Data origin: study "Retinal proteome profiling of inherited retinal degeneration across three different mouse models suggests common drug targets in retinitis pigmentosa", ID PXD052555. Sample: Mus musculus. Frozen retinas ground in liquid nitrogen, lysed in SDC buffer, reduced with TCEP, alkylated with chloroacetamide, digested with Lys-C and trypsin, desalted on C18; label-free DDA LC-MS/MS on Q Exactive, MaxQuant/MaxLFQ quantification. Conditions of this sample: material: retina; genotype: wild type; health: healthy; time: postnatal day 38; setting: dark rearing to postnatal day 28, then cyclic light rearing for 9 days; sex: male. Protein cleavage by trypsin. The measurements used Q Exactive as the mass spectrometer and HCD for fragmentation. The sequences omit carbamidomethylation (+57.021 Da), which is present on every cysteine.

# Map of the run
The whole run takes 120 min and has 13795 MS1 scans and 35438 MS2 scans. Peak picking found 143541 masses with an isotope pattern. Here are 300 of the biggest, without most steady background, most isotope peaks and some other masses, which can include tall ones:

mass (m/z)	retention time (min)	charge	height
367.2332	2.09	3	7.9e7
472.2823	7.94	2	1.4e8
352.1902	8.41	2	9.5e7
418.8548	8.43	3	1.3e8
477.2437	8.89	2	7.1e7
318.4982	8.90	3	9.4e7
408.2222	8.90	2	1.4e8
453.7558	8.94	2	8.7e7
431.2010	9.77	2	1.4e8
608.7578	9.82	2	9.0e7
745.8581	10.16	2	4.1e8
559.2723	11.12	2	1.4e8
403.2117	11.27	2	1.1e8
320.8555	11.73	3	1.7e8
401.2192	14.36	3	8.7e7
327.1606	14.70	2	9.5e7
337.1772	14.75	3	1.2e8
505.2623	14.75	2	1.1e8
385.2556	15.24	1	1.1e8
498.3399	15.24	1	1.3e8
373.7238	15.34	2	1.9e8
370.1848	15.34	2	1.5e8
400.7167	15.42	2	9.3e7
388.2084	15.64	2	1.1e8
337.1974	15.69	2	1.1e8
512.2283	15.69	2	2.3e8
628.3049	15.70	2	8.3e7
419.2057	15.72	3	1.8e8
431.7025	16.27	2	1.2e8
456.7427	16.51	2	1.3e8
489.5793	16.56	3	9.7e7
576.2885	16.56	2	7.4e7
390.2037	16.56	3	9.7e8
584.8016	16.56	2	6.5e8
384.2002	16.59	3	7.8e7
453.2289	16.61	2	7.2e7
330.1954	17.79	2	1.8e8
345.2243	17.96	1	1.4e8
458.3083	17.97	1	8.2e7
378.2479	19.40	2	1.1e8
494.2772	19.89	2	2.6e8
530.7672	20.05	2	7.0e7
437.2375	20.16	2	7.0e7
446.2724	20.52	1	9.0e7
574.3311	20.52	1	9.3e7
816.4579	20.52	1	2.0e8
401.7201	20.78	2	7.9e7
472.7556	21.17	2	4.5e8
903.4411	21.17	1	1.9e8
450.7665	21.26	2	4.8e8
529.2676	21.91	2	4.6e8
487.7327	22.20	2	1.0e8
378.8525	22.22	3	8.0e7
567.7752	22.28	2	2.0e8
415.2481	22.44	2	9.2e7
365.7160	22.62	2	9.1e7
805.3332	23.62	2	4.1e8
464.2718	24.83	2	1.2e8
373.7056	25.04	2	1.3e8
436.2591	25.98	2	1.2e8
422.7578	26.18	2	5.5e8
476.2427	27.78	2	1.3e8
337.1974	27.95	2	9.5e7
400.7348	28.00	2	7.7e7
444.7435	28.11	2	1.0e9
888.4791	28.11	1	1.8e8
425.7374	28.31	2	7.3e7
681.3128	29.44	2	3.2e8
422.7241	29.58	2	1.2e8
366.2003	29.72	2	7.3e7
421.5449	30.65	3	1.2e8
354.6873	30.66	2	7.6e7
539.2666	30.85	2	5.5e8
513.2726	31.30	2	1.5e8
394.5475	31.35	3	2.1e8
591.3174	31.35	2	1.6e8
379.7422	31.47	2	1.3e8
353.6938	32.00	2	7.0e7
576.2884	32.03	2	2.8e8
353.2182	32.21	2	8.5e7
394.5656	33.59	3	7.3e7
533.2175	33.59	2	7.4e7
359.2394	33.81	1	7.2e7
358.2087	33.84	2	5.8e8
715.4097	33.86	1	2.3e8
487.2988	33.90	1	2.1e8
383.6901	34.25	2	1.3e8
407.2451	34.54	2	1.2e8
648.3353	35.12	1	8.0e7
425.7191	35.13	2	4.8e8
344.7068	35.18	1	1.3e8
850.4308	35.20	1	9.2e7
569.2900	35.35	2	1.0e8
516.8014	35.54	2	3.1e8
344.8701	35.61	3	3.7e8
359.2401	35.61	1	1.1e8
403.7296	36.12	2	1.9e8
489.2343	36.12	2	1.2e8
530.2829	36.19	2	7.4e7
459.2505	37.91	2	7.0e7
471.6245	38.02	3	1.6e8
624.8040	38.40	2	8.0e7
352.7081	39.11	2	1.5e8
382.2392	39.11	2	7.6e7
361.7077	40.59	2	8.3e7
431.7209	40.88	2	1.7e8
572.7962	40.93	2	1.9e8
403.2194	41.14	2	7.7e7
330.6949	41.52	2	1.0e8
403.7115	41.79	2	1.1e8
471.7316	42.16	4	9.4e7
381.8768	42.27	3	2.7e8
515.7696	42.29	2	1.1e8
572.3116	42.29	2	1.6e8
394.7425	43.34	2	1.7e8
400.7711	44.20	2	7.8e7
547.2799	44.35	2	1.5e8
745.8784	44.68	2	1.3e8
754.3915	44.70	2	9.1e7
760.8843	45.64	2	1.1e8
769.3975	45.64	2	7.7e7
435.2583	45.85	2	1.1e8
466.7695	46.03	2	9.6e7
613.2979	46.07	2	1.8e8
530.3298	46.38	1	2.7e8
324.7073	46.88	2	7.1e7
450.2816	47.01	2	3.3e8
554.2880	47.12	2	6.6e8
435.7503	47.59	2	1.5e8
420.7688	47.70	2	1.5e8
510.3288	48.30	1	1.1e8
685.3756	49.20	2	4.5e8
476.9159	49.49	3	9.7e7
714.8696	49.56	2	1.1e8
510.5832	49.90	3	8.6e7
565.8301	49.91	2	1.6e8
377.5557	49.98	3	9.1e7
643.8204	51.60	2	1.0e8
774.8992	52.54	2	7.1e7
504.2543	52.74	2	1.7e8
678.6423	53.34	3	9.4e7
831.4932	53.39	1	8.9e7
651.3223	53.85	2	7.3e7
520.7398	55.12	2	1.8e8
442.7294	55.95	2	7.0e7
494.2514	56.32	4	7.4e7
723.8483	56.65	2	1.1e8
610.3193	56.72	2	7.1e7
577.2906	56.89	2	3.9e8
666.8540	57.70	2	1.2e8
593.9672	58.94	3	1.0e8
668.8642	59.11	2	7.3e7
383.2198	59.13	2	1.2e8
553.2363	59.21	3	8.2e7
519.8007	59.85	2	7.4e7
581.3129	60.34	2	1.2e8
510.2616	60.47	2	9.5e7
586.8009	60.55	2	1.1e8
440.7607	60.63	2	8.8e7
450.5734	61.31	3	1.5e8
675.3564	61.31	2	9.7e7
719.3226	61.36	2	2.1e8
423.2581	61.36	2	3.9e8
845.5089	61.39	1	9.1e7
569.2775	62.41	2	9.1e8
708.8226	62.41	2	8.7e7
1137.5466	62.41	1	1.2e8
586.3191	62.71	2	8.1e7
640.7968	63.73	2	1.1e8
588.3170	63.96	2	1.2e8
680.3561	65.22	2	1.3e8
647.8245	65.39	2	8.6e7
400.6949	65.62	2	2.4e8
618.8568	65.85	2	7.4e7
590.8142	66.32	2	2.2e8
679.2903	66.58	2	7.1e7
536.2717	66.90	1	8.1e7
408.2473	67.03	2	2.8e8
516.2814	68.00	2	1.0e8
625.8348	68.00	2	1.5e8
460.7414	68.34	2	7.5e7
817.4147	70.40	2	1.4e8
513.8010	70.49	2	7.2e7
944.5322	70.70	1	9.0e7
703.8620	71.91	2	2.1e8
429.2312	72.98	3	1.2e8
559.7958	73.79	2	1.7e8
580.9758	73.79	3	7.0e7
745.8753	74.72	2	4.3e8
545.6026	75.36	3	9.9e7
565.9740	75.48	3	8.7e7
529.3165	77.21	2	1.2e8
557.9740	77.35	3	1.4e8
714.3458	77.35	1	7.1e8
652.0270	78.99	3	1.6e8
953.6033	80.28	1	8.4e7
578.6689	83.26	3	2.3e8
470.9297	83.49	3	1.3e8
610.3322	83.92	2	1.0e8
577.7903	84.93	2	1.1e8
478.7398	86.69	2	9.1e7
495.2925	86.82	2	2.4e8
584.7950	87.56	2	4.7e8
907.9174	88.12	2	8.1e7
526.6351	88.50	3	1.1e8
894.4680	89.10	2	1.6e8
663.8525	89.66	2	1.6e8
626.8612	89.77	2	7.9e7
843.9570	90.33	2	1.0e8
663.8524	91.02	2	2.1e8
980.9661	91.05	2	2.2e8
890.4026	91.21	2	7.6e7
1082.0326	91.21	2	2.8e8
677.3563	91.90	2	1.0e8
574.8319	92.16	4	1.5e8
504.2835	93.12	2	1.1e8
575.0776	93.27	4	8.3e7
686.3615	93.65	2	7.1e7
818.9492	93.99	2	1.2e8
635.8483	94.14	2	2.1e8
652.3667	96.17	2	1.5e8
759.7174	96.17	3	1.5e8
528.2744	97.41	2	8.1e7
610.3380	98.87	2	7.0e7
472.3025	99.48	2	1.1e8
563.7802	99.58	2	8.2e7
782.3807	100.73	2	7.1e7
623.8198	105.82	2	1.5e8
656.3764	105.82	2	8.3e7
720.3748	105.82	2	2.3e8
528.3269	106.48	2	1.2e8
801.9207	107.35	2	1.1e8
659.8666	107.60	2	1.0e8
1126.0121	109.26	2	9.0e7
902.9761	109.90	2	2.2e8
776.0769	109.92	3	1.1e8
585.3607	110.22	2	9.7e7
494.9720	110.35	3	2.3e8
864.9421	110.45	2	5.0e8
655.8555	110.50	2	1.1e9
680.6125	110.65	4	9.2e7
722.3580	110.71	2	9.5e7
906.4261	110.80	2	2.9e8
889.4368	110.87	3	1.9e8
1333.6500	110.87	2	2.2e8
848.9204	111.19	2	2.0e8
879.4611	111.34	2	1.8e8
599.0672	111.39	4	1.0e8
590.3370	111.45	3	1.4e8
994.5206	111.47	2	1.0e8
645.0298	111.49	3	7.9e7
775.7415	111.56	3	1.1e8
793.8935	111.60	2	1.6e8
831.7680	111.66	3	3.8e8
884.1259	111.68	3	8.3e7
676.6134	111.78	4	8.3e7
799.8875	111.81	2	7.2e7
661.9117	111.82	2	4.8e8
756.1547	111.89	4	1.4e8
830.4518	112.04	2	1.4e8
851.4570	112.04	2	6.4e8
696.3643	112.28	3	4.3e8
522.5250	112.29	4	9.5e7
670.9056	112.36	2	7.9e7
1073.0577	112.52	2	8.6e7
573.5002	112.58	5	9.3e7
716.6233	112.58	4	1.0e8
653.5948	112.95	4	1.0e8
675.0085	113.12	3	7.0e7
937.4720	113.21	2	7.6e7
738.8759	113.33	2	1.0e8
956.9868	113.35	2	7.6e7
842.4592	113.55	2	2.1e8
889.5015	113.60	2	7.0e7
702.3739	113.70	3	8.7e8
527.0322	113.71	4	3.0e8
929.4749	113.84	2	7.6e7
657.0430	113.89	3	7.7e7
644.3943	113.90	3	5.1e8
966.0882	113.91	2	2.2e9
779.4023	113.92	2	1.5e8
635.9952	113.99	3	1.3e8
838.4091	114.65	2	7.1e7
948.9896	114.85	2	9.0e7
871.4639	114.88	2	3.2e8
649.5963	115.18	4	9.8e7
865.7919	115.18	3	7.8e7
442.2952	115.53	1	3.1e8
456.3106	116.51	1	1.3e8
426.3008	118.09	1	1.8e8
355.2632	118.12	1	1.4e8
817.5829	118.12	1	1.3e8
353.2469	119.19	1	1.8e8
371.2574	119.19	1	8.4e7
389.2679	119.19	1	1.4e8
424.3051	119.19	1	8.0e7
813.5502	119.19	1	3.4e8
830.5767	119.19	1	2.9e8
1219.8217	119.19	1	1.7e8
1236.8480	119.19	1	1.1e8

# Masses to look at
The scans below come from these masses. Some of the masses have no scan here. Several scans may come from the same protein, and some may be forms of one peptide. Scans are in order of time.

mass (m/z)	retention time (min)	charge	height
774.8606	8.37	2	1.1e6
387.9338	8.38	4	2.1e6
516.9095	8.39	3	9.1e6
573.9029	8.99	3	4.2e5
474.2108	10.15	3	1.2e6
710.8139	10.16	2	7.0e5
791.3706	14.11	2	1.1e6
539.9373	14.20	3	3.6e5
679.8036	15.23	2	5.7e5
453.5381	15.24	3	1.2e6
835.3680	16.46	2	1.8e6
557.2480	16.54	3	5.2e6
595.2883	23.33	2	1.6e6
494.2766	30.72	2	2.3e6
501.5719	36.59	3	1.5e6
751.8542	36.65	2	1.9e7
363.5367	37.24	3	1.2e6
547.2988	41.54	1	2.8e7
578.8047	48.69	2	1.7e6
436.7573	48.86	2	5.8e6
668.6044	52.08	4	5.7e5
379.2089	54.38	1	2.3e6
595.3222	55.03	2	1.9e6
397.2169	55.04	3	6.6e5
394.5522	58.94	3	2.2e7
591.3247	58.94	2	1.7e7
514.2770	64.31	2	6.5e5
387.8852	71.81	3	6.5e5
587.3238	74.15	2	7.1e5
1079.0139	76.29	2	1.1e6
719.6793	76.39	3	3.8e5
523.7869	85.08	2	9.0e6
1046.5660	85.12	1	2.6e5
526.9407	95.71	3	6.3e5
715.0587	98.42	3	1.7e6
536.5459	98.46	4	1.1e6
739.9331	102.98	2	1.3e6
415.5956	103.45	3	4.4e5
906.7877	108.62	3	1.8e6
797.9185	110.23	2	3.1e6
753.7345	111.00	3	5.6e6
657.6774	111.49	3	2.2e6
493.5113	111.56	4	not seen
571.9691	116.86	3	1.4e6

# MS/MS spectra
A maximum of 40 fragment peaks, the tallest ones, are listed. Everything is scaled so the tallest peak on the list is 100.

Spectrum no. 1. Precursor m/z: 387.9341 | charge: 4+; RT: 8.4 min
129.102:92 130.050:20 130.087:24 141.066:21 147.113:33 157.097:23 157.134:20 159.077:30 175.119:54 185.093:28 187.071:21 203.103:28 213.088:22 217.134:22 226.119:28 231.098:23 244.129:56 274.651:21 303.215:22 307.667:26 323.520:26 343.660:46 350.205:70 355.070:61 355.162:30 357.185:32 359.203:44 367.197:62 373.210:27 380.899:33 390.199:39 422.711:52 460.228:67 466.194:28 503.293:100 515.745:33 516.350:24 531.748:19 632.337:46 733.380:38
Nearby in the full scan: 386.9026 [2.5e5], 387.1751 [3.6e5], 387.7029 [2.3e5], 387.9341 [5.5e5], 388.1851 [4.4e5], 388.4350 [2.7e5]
Peptide: KDEQEGETEAERK
How sure: firm, 99%
Runners-up: none
Protein: Sodium/potassium/calcium exchanger 1 (Slc24a1, Q91WD8)
Assigned peaks: y1-H2O+ 129.102 | y1-NH3+ 130.087 | y1+ 147.113 | EG-CO internal 159.077 | EG internal 187.071 | ET-CO internal 203.103 | ET-H2O internal 213.088 | b2-H2O+ 226.119 | ET internal 231.098 | b2+ 244.129 | y2+ 303.215 | y5-H2O++ 307.667 | b3-H2O+ 355.162 | y6++ 367.197 | y7-H2O++ 422.711 | y8++ 460.228 | y4+ 503.293 | y9-H2O++ 515.745 | y5+ 632.337 | y6+ 733.380

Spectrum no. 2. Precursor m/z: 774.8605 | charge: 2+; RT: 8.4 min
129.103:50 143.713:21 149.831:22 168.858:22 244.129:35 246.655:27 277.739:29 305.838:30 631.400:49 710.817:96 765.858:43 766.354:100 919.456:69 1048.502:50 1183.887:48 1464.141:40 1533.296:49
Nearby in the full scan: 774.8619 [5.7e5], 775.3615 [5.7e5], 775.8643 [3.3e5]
Peptide: KDEQEGETEAERK
How sure: good, 90%
Runners-up: none
Protein: Sodium/potassium/calcium exchanger 1 (Slc24a1, Q91WD8)
Assigned peaks: y1-H2O+ 129.103 | b2+ 244.129 | y12++ 710.817 | precursor-H2O++ 765.858 | precursor-NH3++ 766.354 | y8+ 919.456 | y9+ 1048.502

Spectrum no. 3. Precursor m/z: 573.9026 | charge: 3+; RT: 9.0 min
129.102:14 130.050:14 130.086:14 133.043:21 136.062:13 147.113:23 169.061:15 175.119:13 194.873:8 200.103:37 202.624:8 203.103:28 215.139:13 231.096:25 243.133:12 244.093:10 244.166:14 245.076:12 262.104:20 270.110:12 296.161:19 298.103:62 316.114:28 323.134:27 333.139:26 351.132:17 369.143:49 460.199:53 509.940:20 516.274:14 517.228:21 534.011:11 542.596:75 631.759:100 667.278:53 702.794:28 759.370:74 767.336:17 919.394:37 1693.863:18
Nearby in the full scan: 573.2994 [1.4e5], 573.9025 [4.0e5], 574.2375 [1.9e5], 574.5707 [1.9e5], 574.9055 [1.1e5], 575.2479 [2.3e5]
Peptide: EGEAAGGDHETESTSDK
How sure: good, 90%
Runners-up: none
Protein: Phosphatidate cytidylyltransferase 1 (Cds1, P98191)
Assigned peaks: y1-H2O+ 129.102 | y1-NH3+ 130.086 | y1+ 147.113 | b2-H2O+ 169.061 | AAG internal 200.103 | b3-H2O+ 298.103 | b3+ 316.114 | b4-H2O+ 369.143 | y9++ 517.228 | y12++ 631.759 | y13++ 667.278 | y14++ 702.794 | y7+ 767.336

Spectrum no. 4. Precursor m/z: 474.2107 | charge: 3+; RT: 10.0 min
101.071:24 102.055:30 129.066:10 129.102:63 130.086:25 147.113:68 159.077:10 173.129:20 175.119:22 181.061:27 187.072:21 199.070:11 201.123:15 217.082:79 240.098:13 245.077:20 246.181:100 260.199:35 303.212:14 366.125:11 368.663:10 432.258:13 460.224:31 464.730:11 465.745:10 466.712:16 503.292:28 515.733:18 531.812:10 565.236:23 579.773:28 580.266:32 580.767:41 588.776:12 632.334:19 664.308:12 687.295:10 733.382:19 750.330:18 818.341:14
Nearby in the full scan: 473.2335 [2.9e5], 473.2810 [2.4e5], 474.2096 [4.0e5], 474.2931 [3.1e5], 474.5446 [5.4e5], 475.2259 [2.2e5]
Relative to scan 1, this peptide measures about 128.10 Da lighter. Recurring here: that scan's y1+, y2+, y4+, y5+, y6+ and y8++.
Peptide: DEQEGETEAERK
How sure: firm, 99%
Runners-up: none
Protein: Sodium/potassium/calcium exchanger 1 (Slc24a1, Q91WD8)
Assigned peaks: immonium Q 101.071 | immonium E 102.055 | y1-H2O+ 129.102 | y1-NH3+ 130.086 | y1+ 147.113 | a2+ 217.082 | b2+ 245.077 | y2+ 303.212 | y3+ 432.258 | y8++ 460.224 | y4+ 503.292 | y10-H2O++ 579.773 | y10-NH3++ 580.266 | y10-NH3++ isotope 580.767 | y10++ 588.776 | y5+ 632.334 | y6+ 733.382

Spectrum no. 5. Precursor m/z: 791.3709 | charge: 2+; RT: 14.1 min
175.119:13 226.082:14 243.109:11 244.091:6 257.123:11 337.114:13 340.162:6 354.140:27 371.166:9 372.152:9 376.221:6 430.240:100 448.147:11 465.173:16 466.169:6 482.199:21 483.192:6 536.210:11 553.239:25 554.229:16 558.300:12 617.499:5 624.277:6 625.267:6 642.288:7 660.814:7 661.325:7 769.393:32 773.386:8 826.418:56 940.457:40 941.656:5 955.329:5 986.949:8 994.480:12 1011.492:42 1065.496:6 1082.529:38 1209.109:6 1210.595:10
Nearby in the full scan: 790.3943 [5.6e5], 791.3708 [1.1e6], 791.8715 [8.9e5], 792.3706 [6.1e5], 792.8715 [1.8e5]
Peptide: ENQQAANGPNQPSAR
How sure: firm, 99%
Runners-up: none
Protein: Y-box-binding protein 3 (Ybx3, Q9JKB3)
Assigned peaks: y1+ 175.119 | b2-H2O+ 226.082 | NQ internal 243.109 | b2+ 244.091 | QQ internal 257.123 | PNQ internal 340.162 | b3-H2O+ 354.140 | NQQ internal 371.166 | b3+ 372.152 | y4+ 430.240 | b4-H2O+ 482.199 | b5-H2O+ 553.239 | b5-NH3+ 554.229 | y5+ 558.300 | b6-H2O+ 624.277 | b6-NH3+ 625.267 | b6+ 642.288 | y13-H2O++ 660.814 | y13-NH3++ 661.325 | y7+ 769.393 | y8+ 826.418 | y9+ 940.457 | y10-NH3+ 994.480 | y10+ 1011.492 | y11-NH3+ 1065.496 | y11+ 1082.529 | y12+ 1210.595

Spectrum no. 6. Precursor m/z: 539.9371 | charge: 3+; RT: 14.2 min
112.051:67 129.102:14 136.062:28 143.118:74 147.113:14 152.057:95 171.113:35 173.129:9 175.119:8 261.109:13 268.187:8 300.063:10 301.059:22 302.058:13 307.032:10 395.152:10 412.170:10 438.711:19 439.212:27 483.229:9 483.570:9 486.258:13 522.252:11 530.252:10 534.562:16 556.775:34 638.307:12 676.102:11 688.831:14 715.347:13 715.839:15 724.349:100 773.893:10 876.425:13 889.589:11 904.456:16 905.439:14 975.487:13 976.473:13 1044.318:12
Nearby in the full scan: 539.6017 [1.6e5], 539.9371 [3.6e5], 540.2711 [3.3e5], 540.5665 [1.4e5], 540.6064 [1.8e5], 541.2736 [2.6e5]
Peptide: AVATYHANTEREQK
How sure: firm, 99%
Runners-up: none
Protein: SWI/SNF-related matrix-associated actin-dependent regulator of chromatin subfamily A member 4 (Smarca4, Q3TKT4)
Assigned peaks: y1-H2O+ 129.102 | a2+ 143.118 | y1+ 147.113 | b2+ 171.113 | y9++ 556.775 | y10++ 638.307 | y11++ 688.831 | y12-H2O++ 715.347 | y12-NH3++ 715.839 | y12++ 724.349 | y7+ 904.456 | y8+ 975.487

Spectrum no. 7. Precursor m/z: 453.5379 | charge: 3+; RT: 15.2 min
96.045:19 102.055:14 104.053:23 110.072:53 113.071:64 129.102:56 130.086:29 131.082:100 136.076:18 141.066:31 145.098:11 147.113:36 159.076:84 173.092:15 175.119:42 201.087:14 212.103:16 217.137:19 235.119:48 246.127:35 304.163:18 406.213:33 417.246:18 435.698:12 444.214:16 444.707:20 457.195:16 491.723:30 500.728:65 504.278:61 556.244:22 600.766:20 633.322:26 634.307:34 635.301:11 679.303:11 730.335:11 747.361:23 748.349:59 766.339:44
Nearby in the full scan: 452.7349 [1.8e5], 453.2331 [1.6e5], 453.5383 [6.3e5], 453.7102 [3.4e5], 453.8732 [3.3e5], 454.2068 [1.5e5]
Peptide: GTAEPHSASDAGMK
How sure: good, 90%
Runners-up: none
Protein: Lysophosphatidylserine lipase ABHD12 (Abhd12, Q99LR1)
Assigned peaks: immonium E 102.055 | immonium M 104.053 | immonium H 110.072 | y1-H2O+ 129.102 | y1-NH3+ 130.086 | a2+ 131.082 | b2-H2O+ 141.066 | TA-CO internal 145.098 | y1+ 147.113 | b2+ 159.076 | TA internal 173.092 | AE internal 201.087 | b3-H2O+ 212.103 | PH internal 235.119 | y4+ 406.213 | y10-H2O++ 491.723 | y10++ 500.728 | y11-H2O++ 556.244 | y12++ 600.766 | y7+ 679.303 | y8+ 766.339

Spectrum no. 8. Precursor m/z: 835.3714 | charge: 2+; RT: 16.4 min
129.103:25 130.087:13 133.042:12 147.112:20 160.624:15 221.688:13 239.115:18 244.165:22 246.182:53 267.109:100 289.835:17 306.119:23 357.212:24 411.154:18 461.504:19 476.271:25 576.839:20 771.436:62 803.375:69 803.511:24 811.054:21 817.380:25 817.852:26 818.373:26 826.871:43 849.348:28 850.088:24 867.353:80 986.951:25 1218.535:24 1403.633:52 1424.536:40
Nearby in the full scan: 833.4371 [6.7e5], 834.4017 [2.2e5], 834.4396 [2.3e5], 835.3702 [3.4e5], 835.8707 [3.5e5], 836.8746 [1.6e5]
Peptide: HEGQGETQPDDTEVK
How sure: good, 90%
Runners-up: none
Protein: Sodium/potassium/calcium exchanger 1 (Slc24a1, Q91WD8)
Assigned peaks: y1-H2O+ 129.103 | y1-NH3+ 130.087 | y1+ 147.112 | a2+ 239.115 | y2+ 246.182 | b2+ 267.109 | b3-H2O+ 306.119 | y3-H2O+ 357.212 | y4+ 476.271 | y7+ 803.375 | precursor-NH3++ 826.871 | b8-H2O+ 849.348 | b8+ 867.353 | y11+ 1218.535 | y13+ 1403.633 | b13+ 1424.536

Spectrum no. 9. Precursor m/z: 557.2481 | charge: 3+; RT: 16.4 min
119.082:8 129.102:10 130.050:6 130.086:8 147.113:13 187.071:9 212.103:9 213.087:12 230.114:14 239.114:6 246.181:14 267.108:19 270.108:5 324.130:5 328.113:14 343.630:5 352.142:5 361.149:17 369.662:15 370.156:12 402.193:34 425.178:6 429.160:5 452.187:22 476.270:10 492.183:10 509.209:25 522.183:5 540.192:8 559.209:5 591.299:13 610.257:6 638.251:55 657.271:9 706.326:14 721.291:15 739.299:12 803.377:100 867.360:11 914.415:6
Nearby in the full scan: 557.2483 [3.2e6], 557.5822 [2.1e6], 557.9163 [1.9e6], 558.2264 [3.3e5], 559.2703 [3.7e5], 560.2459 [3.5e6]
Same neutral mass as scan 8, in a different charge state and at about the same time. Shared peaks include scan 8's b2+, b8+, y1+, y2+, y4+ and y7+.
Peptide: HEGQGETQPDDTEVK
How sure: firm, 99%
Runners-up: none
Protein: Sodium/potassium/calcium exchanger 1 (Slc24a1, Q91WD8)
Assigned peaks: y1-H2O+ 129.102 | y1-NH3+ 130.086 | y1+ 147.113 | EG internal 187.071 | TQ-H2O internal 212.103 | PD internal 213.087 | TQ internal 230.114 | a2+ 239.114 | y2+ 246.181 | b2+ 267.108 | b3+ 324.130 | PDD internal 328.113 | b7-H2O++ 361.149 | b7++ 370.156 | y7++ 402.193 | b8-H2O++ 425.178 | PDDT internal 429.160 | b4+ 452.187 | y4+ 476.270 | b5-NH3+ 492.183 | b5+ 509.209 | y5+ 591.299 | a6+ 610.257 | b6+ 638.251 | PDDTEV internal 657.271 | y6+ 706.326 | b7-H2O+ 721.291 | b7+ 739.299 | y7+ 803.377 | b8+ 867.360 | y8-NH3+ 914.415

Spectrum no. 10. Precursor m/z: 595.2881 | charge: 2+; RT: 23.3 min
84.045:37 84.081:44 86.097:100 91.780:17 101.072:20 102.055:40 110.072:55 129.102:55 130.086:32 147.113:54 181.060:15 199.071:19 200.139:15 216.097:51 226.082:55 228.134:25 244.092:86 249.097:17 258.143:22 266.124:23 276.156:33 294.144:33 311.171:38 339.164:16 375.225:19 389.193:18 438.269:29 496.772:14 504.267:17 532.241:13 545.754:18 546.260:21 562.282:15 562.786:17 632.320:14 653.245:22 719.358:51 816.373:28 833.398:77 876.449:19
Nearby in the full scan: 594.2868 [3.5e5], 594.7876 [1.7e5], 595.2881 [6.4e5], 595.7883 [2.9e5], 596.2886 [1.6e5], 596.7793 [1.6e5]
Peptide: ENINSQEVEK
How sure: firm, 99%
Runners-up: none
Protein: Pinin (Pnn, O35691)
Assigned peaks: immonium E-H2O 84.045 | immonium K-NH3 84.081 | immonium L/I 86.097 | immonium Q 101.072 | a1+ 102.055 | y1-H2O+ 129.102 | y1-NH3+ 130.086 | y1+ 147.113 | NI-CO internal 200.139 | a2+ 216.097 | b2-H2O+ 226.082 | NI internal 228.134 | b2+ 244.092 | y2-H2O+ 258.143 | y2+ 276.156 | b3-H2O+ 339.164 | y3+ 375.225 | y4+ 504.267 | y5+ 632.320 | y6+ 719.358 | y7-NH3+ 816.373 | y7+ 833.398

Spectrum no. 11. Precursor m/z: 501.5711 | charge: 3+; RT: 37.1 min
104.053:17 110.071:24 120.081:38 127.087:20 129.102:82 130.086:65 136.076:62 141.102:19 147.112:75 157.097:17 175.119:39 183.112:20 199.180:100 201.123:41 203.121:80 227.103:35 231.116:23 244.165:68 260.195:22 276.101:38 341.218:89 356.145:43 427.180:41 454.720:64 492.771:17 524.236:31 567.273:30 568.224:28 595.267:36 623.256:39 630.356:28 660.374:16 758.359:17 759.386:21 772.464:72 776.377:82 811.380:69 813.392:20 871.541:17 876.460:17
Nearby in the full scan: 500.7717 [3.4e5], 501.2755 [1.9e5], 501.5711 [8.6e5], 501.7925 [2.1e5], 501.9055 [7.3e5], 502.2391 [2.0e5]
Peptide: PAPEEAPPDEEPPK
How sure: good, 90%
Runners-up: none
Protein: Rod outer segment membrane protein 1 (Rom1, P32958)
Assigned peaks: y1-H2O+ 129.102 | y1-NH3+ 130.086 | a2+ 141.102 | y1+ 147.112 | y2+ 244.165 | y3+ 341.218 | PEE internal 356.145 | APEE internal 427.180 | y8++ 454.720 | b5+ 524.236 | a6+ 567.273 | PPDEE internal 568.224 | b6+ 595.267 | y7+ 811.380

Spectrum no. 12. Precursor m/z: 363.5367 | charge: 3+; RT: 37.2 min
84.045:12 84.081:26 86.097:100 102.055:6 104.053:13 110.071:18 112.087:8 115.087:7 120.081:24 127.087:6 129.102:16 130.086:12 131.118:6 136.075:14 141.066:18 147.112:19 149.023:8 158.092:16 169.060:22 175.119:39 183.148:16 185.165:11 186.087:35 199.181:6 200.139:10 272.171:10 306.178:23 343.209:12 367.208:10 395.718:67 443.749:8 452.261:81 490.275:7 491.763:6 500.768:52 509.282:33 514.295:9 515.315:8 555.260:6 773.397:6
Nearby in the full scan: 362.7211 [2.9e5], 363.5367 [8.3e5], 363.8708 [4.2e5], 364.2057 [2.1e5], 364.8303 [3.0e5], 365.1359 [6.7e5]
Peptide: ANLGSRFPAR
How sure: firm, 99%
Runners-up: none
Protein: Heparin binding growth factor (Hdgf, A0AA74KSY4)
Assigned peaks: immonium L/I 86.097 | immonium R-NH3 112.087 | immonium F 120.081 | a2+ 158.092 | b2-NH3+ 169.060 | y1+ 175.119 | b2+ 186.087 | y3+ 343.209 | y6++ 367.208 | y7++ 395.718 | y8-NH3++ 443.749 | y8++ 452.261 | y4+ 490.275 | y9-NH3++ 500.768 | y9++ 509.282 | y7-NH3+ 773.397

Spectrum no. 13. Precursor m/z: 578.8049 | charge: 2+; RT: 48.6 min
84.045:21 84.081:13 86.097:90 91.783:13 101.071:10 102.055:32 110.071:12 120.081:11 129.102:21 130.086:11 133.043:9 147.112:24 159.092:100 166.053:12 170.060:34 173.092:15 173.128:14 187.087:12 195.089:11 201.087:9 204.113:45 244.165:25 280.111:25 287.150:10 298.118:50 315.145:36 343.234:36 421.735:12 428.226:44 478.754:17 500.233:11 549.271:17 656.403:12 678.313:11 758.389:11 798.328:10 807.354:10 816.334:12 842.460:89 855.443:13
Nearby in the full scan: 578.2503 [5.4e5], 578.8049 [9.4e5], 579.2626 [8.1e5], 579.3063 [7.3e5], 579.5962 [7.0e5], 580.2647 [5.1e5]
Peptide: WQPTATEPVK
How sure: good, 90%
Runners-up: none
Protein: Cytokine-like nuclear factor N-PAC (Glyr1, Q922P9)
Assigned peaks: immonium E-H2O 84.045 | immonium K-NH3 84.081 | immonium Q 101.071 | immonium E 102.055 | y1-H2O+ 129.102 | y1-NH3+ 130.086 | y1+ 147.112 | immonium W 159.092 | a2+ 287.150 | b2-NH3+ 298.118 | b2+ 315.145 | y3+ 343.234 | y8++ 421.735 | PTATE internal 500.233 | y8+ 842.460
Probably co-isolated: LM[Oxidation]HMADTIEEGTM[Oxidation]PK, 3+, precursor 579.26. Ions: y2+ 244.165 | y5+ 549.271 | y6+ 678.313 | y7+ 807.354 | b7+ 816.334

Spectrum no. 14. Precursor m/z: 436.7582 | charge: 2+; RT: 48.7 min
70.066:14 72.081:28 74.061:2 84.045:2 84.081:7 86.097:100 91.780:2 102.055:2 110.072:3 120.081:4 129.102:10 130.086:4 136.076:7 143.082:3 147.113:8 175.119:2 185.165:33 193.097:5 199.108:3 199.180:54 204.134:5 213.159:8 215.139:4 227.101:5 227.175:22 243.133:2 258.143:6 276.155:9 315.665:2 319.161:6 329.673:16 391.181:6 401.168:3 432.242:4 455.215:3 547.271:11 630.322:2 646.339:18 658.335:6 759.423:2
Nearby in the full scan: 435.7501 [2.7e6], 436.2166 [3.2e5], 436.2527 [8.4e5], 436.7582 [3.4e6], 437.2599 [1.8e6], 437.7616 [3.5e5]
Peptide: LLVGVDEK
How sure: firm, 99%
Runners-up: none
Protein: ATP-citrate synthase (Acly, Q91V92)
Assigned peaks: immonium V 72.081 | immonium E-H2O 84.045 | immonium K-NH3 84.081 | immonium L/I 86.097 | immonium E 102.055 | y1-H2O+ 129.102 | y1-NH3+ 130.086 | y1+ 147.113 | LV-CO internal 185.165 | a2+ 199.180 | LV internal 213.159 | b2+ 227.175 | y2-H2O+ 258.143 | y2+ 276.155 | y3+ 391.181 | GVDE internal 401.168 | y5+ 547.271 | y6+ 646.339 | y7+ 759.423

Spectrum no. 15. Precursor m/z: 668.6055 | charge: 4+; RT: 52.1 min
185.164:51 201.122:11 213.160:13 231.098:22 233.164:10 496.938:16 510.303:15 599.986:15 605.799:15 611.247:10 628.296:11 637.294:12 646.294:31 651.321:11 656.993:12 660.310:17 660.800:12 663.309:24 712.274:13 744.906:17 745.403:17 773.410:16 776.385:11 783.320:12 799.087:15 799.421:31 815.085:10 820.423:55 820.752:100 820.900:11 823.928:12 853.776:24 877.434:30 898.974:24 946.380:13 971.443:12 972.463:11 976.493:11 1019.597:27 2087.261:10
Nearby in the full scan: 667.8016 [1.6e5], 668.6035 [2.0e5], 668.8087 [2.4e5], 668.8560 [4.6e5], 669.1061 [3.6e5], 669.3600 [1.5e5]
Peptide: IVAERPGTNSTGPGPM[Oxidation]APPRAPGPLSK
How sure: tentative, 60%
Runners-up: none of these (tentative, 40%)
Protein: Transcription intermediary factor 1-beta (Trim28, Q62318), if the peptide is right
Assigned peaks: a2+ 185.164 | b2+ 213.160 | y15+++ 496.938 | y10++ 510.303 | y15++ 744.906 | y15++ isotope 745.403 | y16++ 773.410 | y25+++ 820.423 | y25+++ isotope 820.752 | y17++ 823.928 | y10+ 1019.597

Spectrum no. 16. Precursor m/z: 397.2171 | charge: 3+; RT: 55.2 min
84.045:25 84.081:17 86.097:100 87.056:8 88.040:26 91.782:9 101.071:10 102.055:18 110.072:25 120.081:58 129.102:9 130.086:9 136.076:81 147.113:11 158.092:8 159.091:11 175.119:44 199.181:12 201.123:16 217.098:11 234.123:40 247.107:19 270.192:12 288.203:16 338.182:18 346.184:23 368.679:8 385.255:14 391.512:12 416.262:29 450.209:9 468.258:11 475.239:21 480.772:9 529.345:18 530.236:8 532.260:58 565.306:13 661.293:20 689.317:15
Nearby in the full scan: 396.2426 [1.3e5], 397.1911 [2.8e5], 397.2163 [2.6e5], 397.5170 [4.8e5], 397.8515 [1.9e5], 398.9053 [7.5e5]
Peptide: RLM[Oxidation]DELQLR
How sure: firm, 99%
Runners-up: none
Protein: Rod outer segment membrane protein 1 (Rom1, P32958)
Assigned peaks: immonium E-H2O 84.045 | immonium L/I 86.097 | immonium D 88.040 | immonium Q 101.071 | immonium E 102.055 | y1-NH3+ 158.092 | y1+ 175.119 | b2+ 270.192 | y2+ 288.203 | y3+ 416.262 | b4-CH4SO+ 468.258 | y4+ 529.345 | b4+ 532.260 | b5+ 661.293

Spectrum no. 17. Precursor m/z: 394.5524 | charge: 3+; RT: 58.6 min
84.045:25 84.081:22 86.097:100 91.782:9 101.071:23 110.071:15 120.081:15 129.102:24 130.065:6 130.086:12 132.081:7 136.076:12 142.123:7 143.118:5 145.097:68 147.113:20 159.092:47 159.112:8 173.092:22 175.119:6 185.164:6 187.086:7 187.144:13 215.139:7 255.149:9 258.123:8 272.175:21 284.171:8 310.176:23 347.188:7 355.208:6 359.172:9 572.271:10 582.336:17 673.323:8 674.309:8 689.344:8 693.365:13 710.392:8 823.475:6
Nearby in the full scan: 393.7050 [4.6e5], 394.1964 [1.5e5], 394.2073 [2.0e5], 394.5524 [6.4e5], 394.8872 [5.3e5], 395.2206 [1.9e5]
Peptide: TAWLQGGLAHK
How sure: firm, 99%
Runners-up: none
Protein: Rod outer segment membrane protein 1 (Rom1, P32958)
Assigned peaks: immonium Q-NH3 84.045 | immonium K-NH3 84.081 | immonium L/I 86.097 | immonium Q 101.071 | immonium H 110.071 | y1-H2O+ 129.102 | y1-NH3+ 130.086 | a2+ 145.097 | y1+ 147.113 | immonium W 159.092 | b2+ 173.092 | AW internal 258.123 | y2+ 284.171 | y7-NH3++ 347.188 | y3+ 355.208 | b3+ 359.172 | y6+ 582.336 | y7-NH3+ 693.365 | y7+ 710.392 | y8+ 823.475

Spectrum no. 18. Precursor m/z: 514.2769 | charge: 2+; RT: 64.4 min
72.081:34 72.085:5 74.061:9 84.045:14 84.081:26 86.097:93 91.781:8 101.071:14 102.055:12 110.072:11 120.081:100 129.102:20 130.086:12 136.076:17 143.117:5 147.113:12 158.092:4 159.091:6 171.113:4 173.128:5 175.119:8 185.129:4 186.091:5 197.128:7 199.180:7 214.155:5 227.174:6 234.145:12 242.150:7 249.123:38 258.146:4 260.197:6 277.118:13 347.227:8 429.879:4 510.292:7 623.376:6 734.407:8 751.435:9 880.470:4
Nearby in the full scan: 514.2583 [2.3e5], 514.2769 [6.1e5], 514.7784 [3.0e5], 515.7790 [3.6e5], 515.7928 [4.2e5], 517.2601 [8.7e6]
Peptide: FEQIYLSK
How sure: firm, 99%
Runners-up: none
Protein: DNA-directed RNA polymerase II subunit RPB2 (Polr2b, Q8CFI7)
Assigned peaks: immonium E-H2O 84.045 | immonium K-NH3 84.081 | immonium L/I 86.097 | immonium Q 101.071 | immonium E 102.055 | immonium F 120.081 | y1-H2O+ 129.102 | y1-NH3+ 130.086 | immonium Y 136.076 | y1+ 147.113 | QI-CO internal 214.155 | y2+ 234.145 | QI internal 242.150 | a2+ 249.123 | b2+ 277.118 | y3+ 347.227 | y4+ 510.292 | y5+ 623.376 | y6-NH3+ 734.407 | y6+ 751.435 | y7+ 880.470

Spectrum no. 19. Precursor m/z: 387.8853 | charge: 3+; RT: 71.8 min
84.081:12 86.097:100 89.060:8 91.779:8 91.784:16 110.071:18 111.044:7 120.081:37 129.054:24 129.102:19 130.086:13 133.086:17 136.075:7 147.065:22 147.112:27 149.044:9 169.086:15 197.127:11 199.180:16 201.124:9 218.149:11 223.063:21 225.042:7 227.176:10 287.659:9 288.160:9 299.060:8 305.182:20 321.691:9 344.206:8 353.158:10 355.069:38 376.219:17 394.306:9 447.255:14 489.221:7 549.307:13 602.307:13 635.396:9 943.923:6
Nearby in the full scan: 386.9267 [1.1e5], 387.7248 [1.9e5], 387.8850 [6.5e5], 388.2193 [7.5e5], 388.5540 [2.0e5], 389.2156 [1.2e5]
Peptide: FFHGLLAASAK
How sure: firm, 99%
Runners-up: none
Protein: Histamine N-methyltransferase (Hnmt, Q91VF2)
Assigned peaks: immonium K-NH3 84.081 | immonium L/I 86.097 | immonium H 110.071 | immonium F 120.081 | y1-H2O+ 129.102 | y1-NH3+ 130.086 | y1+ 147.112 | LL-CO internal 199.180 | y2-NH3+ 201.124 | y2+ 218.149 | LL internal 227.176 | y3+ 305.182 | y4+ 376.219 | y5+ 447.255 | b4+ 489.221 | b5+ 602.307

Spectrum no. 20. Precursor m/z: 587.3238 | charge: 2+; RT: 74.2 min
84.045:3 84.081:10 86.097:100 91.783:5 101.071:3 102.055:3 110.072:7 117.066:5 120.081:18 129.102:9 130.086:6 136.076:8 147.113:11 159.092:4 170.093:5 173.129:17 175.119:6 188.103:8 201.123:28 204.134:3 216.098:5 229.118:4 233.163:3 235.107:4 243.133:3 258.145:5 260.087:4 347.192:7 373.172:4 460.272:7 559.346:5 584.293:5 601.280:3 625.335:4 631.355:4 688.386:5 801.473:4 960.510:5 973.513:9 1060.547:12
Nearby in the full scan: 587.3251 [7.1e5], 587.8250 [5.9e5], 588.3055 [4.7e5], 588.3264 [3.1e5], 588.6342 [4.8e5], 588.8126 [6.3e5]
Peptide: ISGDLEVLAEK
How sure: firm, 99%
Runners-up: none
Protein: Acidic leucine-rich nuclear phosphoprotein 32 family member A (Anp32a, O35381) (or a close relative)
Assigned peaks: immonium E-H2O 84.045 | immonium K-NH3 84.081 | immonium L/I 86.097 | immonium E 102.055 | y1-H2O+ 129.102 | y1-NH3+ 130.086 | y1+ 147.113 | a2+ 173.129 | b2+ 201.123 | DL internal 229.118 | LE internal 243.133 | b3+ 258.145 | SGD internal 260.087 | y3+ 347.192 | b4+ 373.172 | y4+ 460.272 | y5+ 559.346 | y6+ 688.386 | y7+ 801.473 | y9+ 973.513 | y10+ 1060.547

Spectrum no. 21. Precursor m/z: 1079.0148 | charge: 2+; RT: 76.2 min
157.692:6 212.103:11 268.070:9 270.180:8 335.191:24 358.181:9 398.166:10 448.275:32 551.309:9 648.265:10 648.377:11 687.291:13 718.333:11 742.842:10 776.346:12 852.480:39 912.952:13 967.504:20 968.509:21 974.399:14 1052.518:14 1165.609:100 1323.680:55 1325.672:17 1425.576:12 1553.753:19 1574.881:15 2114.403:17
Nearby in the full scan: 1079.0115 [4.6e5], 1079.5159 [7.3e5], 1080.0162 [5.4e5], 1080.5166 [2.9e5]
Peptide: AASADSTTEGTPTDGFTVLSTK
How sure: good, 90%
Runners-up: none
Protein: Core histone macro-H2A.1 (Macroh2a1, Q9QZQ8)
Assigned peaks: b3-H2O+ 212.103 | y3+ 335.191 | b5-H2O+ 398.166 | y4+ 448.275 | b8-H2O+ 687.291 | y8+ 852.480 | y9+ 967.504 | y9+ isotope 968.509 | b11-H2O+ 974.399 | y11+ 1165.609 | y13+ 1323.680 | y15+ 1553.753

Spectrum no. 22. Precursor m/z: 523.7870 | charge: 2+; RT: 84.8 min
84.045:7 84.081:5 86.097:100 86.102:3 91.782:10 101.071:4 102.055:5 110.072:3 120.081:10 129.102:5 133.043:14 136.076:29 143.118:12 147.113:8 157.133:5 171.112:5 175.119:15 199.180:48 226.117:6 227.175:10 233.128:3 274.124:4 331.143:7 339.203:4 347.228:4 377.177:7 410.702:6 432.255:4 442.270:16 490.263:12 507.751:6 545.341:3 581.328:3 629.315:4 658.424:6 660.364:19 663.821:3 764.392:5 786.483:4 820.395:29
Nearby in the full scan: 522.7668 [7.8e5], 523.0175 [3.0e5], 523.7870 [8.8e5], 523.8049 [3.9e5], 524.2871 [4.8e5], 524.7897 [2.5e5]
Peptide: LLCGLLSDR
How sure: firm, 99%
Runners-up: none
Protein: Macrophage migration inhibitory factor (Mif, P34884)
Assigned peaks: immonium L/I 86.097 | immonium C(cam) 133.043 | GL-CO internal 143.118 | GL internal 171.112 | y1+ 175.119 | a2+ 199.180 | b2+ 227.175 | LC internal 274.124 | LCG internal 331.143 | y3+ 377.177 | y7++ 410.702 | y4+ 490.263 | y6+ 660.364 | y7+ 820.395
Probably co-isolated: YPQLLSGIR, 2+, precursor 523.80. Ions: y4+ 432.255 | y5+ 545.341 | y6+ 658.424 | y7+ 786.483

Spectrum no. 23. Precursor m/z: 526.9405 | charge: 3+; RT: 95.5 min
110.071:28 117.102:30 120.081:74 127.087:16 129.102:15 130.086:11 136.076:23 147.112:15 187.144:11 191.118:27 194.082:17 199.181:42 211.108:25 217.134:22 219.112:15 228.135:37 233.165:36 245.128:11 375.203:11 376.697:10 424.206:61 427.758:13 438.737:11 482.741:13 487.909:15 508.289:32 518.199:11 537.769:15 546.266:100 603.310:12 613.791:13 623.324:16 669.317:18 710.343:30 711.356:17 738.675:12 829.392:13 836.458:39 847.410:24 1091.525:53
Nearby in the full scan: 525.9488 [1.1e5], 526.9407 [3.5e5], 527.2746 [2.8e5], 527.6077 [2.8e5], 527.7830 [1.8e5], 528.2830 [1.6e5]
Peptide: VQFIPFHSDLGYR
How sure: firm, 99%
Runners-up: none
Protein: Lysophosphatidylserine lipase ABHD12 (Abhd12, Q99LR1)
Assigned peaks: immonium H 110.071 | immonium F 120.081 | immonium Y 136.076 | b2-NH3+ 211.108 | PF-CO internal 217.134 | b2+ 228.135 | PF internal 245.128 | b3+ 375.203 | y7++ 424.206 | y4+ 508.289 | y9++ 546.266 | y5+ 623.324 | y6+ 710.343 | y7-H2O+ 829.392 | y7+ 847.410 | y9+ 1091.525

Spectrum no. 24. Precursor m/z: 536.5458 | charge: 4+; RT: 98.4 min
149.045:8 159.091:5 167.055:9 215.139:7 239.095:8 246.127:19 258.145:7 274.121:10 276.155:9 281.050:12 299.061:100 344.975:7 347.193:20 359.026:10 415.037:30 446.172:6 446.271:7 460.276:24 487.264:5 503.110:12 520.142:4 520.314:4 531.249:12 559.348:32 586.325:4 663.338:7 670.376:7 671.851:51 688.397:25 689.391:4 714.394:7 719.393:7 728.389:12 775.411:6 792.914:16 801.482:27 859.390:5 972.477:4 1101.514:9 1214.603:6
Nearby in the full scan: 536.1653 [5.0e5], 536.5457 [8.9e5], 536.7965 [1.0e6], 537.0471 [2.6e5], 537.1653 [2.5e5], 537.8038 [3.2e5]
Compared with scan 20, this peptide measures about 969.52 Da heavier. The peaks in common include scan 20's y3+, y4+, y5+, y6+ and y7+.
Peptide: KLELSENRISGDLEVLAEK
How sure: good, 90%
Runners-up: none
Protein: Acidic leucine-rich nuclear phosphoprotein 32 family member A (Anp32a, O35381) (or a close relative)
Assigned peaks: y2-H2O+ 258.145 | y2+ 276.155 | y3+ 347.193 | y4+ 460.276 | y9++ 487.264 | y5+ 559.348 | b12-NH3++ 663.338 | y6-H2O+ 670.376 | b12++ 671.851 | y6+ 688.397 | b13-H2O++ 719.393 | b13++ 728.389 | b14++ 792.914 | y7+ 801.482

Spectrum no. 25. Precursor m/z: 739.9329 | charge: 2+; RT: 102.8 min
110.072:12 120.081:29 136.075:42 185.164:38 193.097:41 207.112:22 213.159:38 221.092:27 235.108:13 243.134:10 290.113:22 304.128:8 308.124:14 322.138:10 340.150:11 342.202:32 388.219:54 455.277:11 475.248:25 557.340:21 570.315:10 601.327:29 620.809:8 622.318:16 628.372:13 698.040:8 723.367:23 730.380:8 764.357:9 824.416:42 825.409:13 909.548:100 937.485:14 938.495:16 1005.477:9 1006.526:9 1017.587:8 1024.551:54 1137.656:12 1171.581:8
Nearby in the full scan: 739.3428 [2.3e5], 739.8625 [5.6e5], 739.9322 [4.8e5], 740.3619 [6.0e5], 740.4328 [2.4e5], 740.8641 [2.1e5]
Peptide: VLELDPALAPVVSR
How sure: good, 90%
Runners-up: none
Protein: AH receptor-interacting protein (Aip, O08915)
Assigned peaks: a2+ 185.164 | b2+ 213.159 | b3+ 342.202 | y9++ 455.277 | y5+ 557.340 | b5+ 570.315 | y6+ 628.372 | y9+ 909.548 | y11+ 1137.656
Probably co-isolated: GYSFSLTTFSPSGK, 2+, precursor 739.86. Ions: b2+ 221.092 | b3+ 308.124 | y4+ 388.219 | y5+ 475.248 | y6+ 622.318 | y7+ 723.367 | y8+ 824.416

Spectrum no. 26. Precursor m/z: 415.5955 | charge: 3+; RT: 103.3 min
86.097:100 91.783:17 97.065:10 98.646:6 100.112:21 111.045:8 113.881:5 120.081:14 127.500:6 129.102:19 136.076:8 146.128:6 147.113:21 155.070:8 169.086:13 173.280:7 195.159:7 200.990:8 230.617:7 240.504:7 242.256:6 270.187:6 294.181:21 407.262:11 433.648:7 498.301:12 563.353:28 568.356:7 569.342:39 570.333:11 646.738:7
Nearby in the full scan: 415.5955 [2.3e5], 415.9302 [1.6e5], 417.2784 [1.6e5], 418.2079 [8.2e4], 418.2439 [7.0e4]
Peptide: LRVEALGVIFK
How sure: firm, 99%
Runners-up: none
Protein: Cone cGMP-specific 3',5'-cyclic phosphodiesterase subunit alpha' (Pde6c, Q91ZQ1)
Assigned peaks: immonium L/I 86.097 | immonium F 120.081 | y1-H2O+ 129.102 | y1+ 147.113 | y2+ 294.181 | y3+ 407.262 | b4+ 498.301 | y5+ 563.353 | b5+ 569.342

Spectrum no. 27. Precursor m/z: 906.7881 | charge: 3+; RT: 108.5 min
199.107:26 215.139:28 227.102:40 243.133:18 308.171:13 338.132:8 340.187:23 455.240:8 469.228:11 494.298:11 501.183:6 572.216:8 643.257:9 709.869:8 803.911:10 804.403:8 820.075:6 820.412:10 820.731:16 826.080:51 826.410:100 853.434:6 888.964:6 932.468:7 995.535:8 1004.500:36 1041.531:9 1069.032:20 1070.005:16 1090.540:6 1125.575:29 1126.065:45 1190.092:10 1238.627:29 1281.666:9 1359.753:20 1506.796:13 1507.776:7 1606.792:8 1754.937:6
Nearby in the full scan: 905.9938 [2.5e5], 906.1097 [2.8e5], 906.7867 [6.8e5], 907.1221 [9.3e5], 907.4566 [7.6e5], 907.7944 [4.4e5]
Peptide: IEPELEGSSAVTSHDSSTNGLISFIK
How sure: good, 90%
Runners-up: none
Protein: Glucose-6-phosphate isomerase (Gpi, P06745)
Assigned peaks: a2+ 215.139 | b2+ 243.133 | b3+ 340.187 | b4+ 469.228 | y4+ 494.298 | y13++ 709.869 | y15++ 803.911 | y24+++ 826.080 | y24+++ isotope 826.410 | y16++ 853.434 | y17++ 888.964 | y18++ 932.468 | y20++ 1004.500 | y21++ 1069.032 | y22++ 1125.575 | y23++ 1190.092 | y24++ 1238.627 | y12+ 1281.666 | y15+ 1606.792

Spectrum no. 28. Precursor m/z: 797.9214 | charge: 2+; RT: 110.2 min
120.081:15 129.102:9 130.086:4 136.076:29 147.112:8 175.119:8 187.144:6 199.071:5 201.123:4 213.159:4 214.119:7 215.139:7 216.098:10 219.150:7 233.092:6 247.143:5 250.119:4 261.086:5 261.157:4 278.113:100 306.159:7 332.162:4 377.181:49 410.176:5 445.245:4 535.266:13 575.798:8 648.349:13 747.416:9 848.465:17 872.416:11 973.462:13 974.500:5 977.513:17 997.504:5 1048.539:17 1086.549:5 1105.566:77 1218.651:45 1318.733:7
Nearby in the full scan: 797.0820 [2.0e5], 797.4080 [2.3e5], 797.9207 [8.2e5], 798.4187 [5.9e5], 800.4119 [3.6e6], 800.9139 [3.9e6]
Peptide: YNVLGAETVLTQMR
How sure: good, 90%
Runners-up: none
Protein: Heterogeneous nuclear ribonucleoprotein U-like protein 2 (Hnrnpul2, Q00PI9)
Assigned peaks: immonium Y 136.076 | y1+ 175.119 | LT-CO internal 187.144 | TV internal 201.123 | VL internal 213.159 | NV internal 214.119 | LT internal 215.139 | a2+ 250.119 | b2-NH3+ 261.086 | b2+ 278.113 | y2+ 306.159 | b3+ 377.181 | y4+ 535.266 | y5+ 648.349 | y6+ 747.416 | y7+ 848.465 | y8+ 977.513 | y9+ 1048.539 | y10+ 1105.566 | y11+ 1218.651

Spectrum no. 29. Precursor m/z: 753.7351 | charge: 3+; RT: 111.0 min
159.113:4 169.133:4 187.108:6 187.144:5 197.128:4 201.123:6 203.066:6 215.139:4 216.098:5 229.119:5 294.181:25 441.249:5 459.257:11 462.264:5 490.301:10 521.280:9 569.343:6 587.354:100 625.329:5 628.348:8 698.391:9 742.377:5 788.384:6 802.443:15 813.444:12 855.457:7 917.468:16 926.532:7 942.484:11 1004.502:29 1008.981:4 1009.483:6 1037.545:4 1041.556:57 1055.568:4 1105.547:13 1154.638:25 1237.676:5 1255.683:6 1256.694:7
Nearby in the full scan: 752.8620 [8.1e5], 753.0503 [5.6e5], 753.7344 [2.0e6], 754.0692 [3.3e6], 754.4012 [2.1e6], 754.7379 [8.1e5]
Peptide: VSLERLDLDLTSDSQPPVFK
How sure: firm, 99%
Runners-up: none
Protein: Transcription intermediary factor 1-beta (Trim28, Q62318)
Assigned peaks: a2+ 159.113 | b2+ 187.108 | LT-CO internal 187.144 | y3++ 197.128 | SL internal 201.123 | SD internal 203.066 | LT internal 215.139 | SQ internal 216.098 | LD internal 229.119 | y2+ 294.181 | PPVF internal 441.249 | y4+ 490.301 | b9++ 521.280 | y5+ 587.354 | b11++ 628.348 | y6-NH3+ 698.391 | y7+ 802.443 | b7+ 813.444 | y8+ 917.468 | b8+ 926.532 | y9+ 1004.502 | b9+ 1041.556 | y10+ 1105.547 | b10+ 1154.638 | b11-H2O+ 1237.676 | b11+ 1255.683 | b11+ isotope 1256.694

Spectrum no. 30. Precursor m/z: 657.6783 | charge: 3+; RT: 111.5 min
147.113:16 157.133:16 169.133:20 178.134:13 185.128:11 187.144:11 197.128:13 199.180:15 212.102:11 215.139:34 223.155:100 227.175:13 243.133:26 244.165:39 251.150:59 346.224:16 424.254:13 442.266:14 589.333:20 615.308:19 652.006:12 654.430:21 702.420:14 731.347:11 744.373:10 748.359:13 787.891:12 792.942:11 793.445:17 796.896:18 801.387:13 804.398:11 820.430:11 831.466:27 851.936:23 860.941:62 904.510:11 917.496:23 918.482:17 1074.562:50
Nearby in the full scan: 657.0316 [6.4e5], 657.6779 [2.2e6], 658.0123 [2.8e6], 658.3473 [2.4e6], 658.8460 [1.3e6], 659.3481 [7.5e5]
Peptide: none found

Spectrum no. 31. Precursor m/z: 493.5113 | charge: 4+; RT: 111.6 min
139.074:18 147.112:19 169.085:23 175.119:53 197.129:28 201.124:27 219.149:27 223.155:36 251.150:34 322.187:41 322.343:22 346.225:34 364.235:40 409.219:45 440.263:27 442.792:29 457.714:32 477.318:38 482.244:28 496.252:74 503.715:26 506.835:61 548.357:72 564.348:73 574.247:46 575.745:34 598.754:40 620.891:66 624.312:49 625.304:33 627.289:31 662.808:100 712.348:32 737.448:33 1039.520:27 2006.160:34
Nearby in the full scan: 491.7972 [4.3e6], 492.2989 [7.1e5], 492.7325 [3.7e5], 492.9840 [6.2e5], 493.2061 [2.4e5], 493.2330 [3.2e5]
Peptide: HILLAVANDEELNQLLK, carrying a calcium ion in place of two protons (+37.947 Da) at an undetermined site
How sure: tentative, 40%
Runners-up: none of these (tentative, 60%)
Protein: Core histone macro-H2A.1 (Macroh2a1, Q9QZQ8) (or a close relative), if the peptide is right
Assigned peaks: y1+ 147.112 | a2+ 223.155 | b2+ 251.150 | b3-H2O+ 346.225 | b3+ 364.235 | b4+ 477.318 | b5+ 548.357 | y10++ 627.289 | y11++ 662.808 | y12++ 712.348

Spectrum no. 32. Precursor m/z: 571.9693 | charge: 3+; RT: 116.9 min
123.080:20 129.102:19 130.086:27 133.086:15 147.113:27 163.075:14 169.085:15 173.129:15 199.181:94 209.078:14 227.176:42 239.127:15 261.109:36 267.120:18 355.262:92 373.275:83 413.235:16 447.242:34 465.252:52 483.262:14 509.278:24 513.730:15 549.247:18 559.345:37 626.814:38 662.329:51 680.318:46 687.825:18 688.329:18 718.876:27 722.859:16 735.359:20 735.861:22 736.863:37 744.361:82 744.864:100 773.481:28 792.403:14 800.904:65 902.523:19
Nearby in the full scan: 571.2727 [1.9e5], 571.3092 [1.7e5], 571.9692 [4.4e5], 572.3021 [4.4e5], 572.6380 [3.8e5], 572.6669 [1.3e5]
Peptide: ILLANFLAQTEALMK with a calcium ion in place of two protons (+37.947 Da); the site is not settled
How sure: speculative, 30%
Runners-up: none of these (fair, 70%)
Protein: Glucose-6-phosphate isomerase (Gpi, P06745), if the peptide is right
Assigned peaks: y1-H2O+ 129.102 | y1-NH3+ 130.086 | y1+ 147.113 | a2+ 199.181 | b2+ 227.176 | y12++ 687.825 | y12++ isotope 688.329 | y13-H2O++ 735.359 | y13-NH3++ 735.861 | y13++ 744.361 | y13++ isotope 744.864 | y14-NH3++ 792.403 | y14++ 800.904

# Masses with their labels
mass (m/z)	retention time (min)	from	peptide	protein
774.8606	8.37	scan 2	KDEQEGETEAERK	Slc24a1
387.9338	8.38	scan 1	KDEQEGETEAERK	Slc24a1
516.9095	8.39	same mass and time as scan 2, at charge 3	KDEQEGETEAERK	Slc24a1
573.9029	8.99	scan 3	EGEAAGGDHETESTSDK	Cds1
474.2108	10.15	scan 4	DEQEGETEAERK	Slc24a1
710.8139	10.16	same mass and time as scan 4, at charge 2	DEQEGETEAERK	Slc24a1
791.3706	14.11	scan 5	ENQQAANGPNQPSAR	Ybx3
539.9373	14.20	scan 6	AVATYHANTEREQK	Smarca4
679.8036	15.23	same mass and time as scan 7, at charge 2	GTAEPHSASDAGMK	Abhd12
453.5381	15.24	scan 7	GTAEPHSASDAGMK	Abhd12
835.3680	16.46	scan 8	HEGQGETQPDDTEVK	Slc24a1
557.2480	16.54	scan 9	HEGQGETQPDDTEVK	Slc24a1
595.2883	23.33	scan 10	ENINSQEVEK	Pnn
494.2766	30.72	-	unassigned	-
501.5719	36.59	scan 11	PAPEEAPPDEEPPK	Rom1
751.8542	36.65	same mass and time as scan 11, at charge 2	PAPEEAPPDEEPPK	Rom1
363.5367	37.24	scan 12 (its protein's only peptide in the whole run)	ANLGSRFPAR	Hdgf (rests on one peptide)
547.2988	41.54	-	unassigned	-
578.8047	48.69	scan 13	WQPTATEPVK	Glyr1
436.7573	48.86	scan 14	LLVGVDEK	Acly
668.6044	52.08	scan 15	IVAERPGTNSTGPGPM[Oxidation]APPRAPGPLSK (uncertain)	Trim28, if the peptide is right
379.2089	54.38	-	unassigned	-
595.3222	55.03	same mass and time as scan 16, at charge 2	RLM[Oxidation]DELQLR	Rom1
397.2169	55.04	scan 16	RLM[Oxidation]DELQLR	Rom1
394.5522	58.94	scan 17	TAWLQGGLAHK	Rom1
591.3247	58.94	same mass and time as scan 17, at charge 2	TAWLQGGLAHK	Rom1
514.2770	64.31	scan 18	FEQIYLSK	Polr2b
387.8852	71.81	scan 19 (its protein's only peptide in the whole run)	FFHGLLAASAK	Hnmt (rests on one peptide)
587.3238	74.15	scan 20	ISGDLEVLAEK	Anp32a (or a close relative)
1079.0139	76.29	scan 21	AASADSTTEGTPTDGFTVLSTK	Macroh2a1
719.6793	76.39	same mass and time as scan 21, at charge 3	AASADSTTEGTPTDGFTVLSTK	Macroh2a1
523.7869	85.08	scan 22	LLCGLLSDR	Mif
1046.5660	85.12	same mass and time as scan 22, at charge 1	LLCGLLSDR	Mif
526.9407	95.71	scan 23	VQFIPFHSDLGYR	Abhd12
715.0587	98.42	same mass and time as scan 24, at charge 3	KLELSENRISGDLEVLAEK	Anp32a (or a close relative)
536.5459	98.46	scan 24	KLELSENRISGDLEVLAEK	Anp32a (or a close relative)
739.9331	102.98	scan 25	VLELDPALAPVVSR	Aip
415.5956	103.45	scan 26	LRVEALGVIFK	Pde6c
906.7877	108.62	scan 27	IEPELEGSSAVTSHDSSTNGLISFIK	Gpi
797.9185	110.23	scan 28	YNVLGAETVLTQMR	Hnrnpul2
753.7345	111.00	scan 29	VSLERLDLDLTSDSQPPVFK	Trim28
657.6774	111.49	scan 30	unassigned	-
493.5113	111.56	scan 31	HILLAVANDEELNQLLK and a calcium ion in place of two protons (+37.947 Da), position not fixed by the fragments (only a guess)	Macroh2a1 (or a close relative), if the peptide is right
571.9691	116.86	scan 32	ILLANFLAQTEALMK with a calcium ion in place of two protons (+37.947 Da) (unlocalised) (only a guess)	Gpi, if the peptide is right

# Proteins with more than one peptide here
- Scans 1, 2, 4, 8 and 9: 3 peptides of Sodium/potassium/calcium exchanger 1 (Slc24a1, Q91WD8). These scans cover residues 737-749 and 852-866 of its 1130 residues.
- Scans 7 and 23: 2 peptides of Lysophosphatidylserine lipase ABHD12 (Abhd12, Q99LR1). These scans cover residues 46-59 and 359-371 of its 398 residues.
- Scans 11, 16 and 17: 3 peptides of Rod outer segment membrane protein 1 (Rom1, P32958). These scans cover residues 157-165 and 321-345 of its 351 residues.
- Scans 20 and 24: 2 peptides of Acidic leucine-rich nuclear phosphoprotein 32 family member A (Anp32a, O35381). These scans cover residues 68-86 of its 247 residues. Each could also come from a close relative.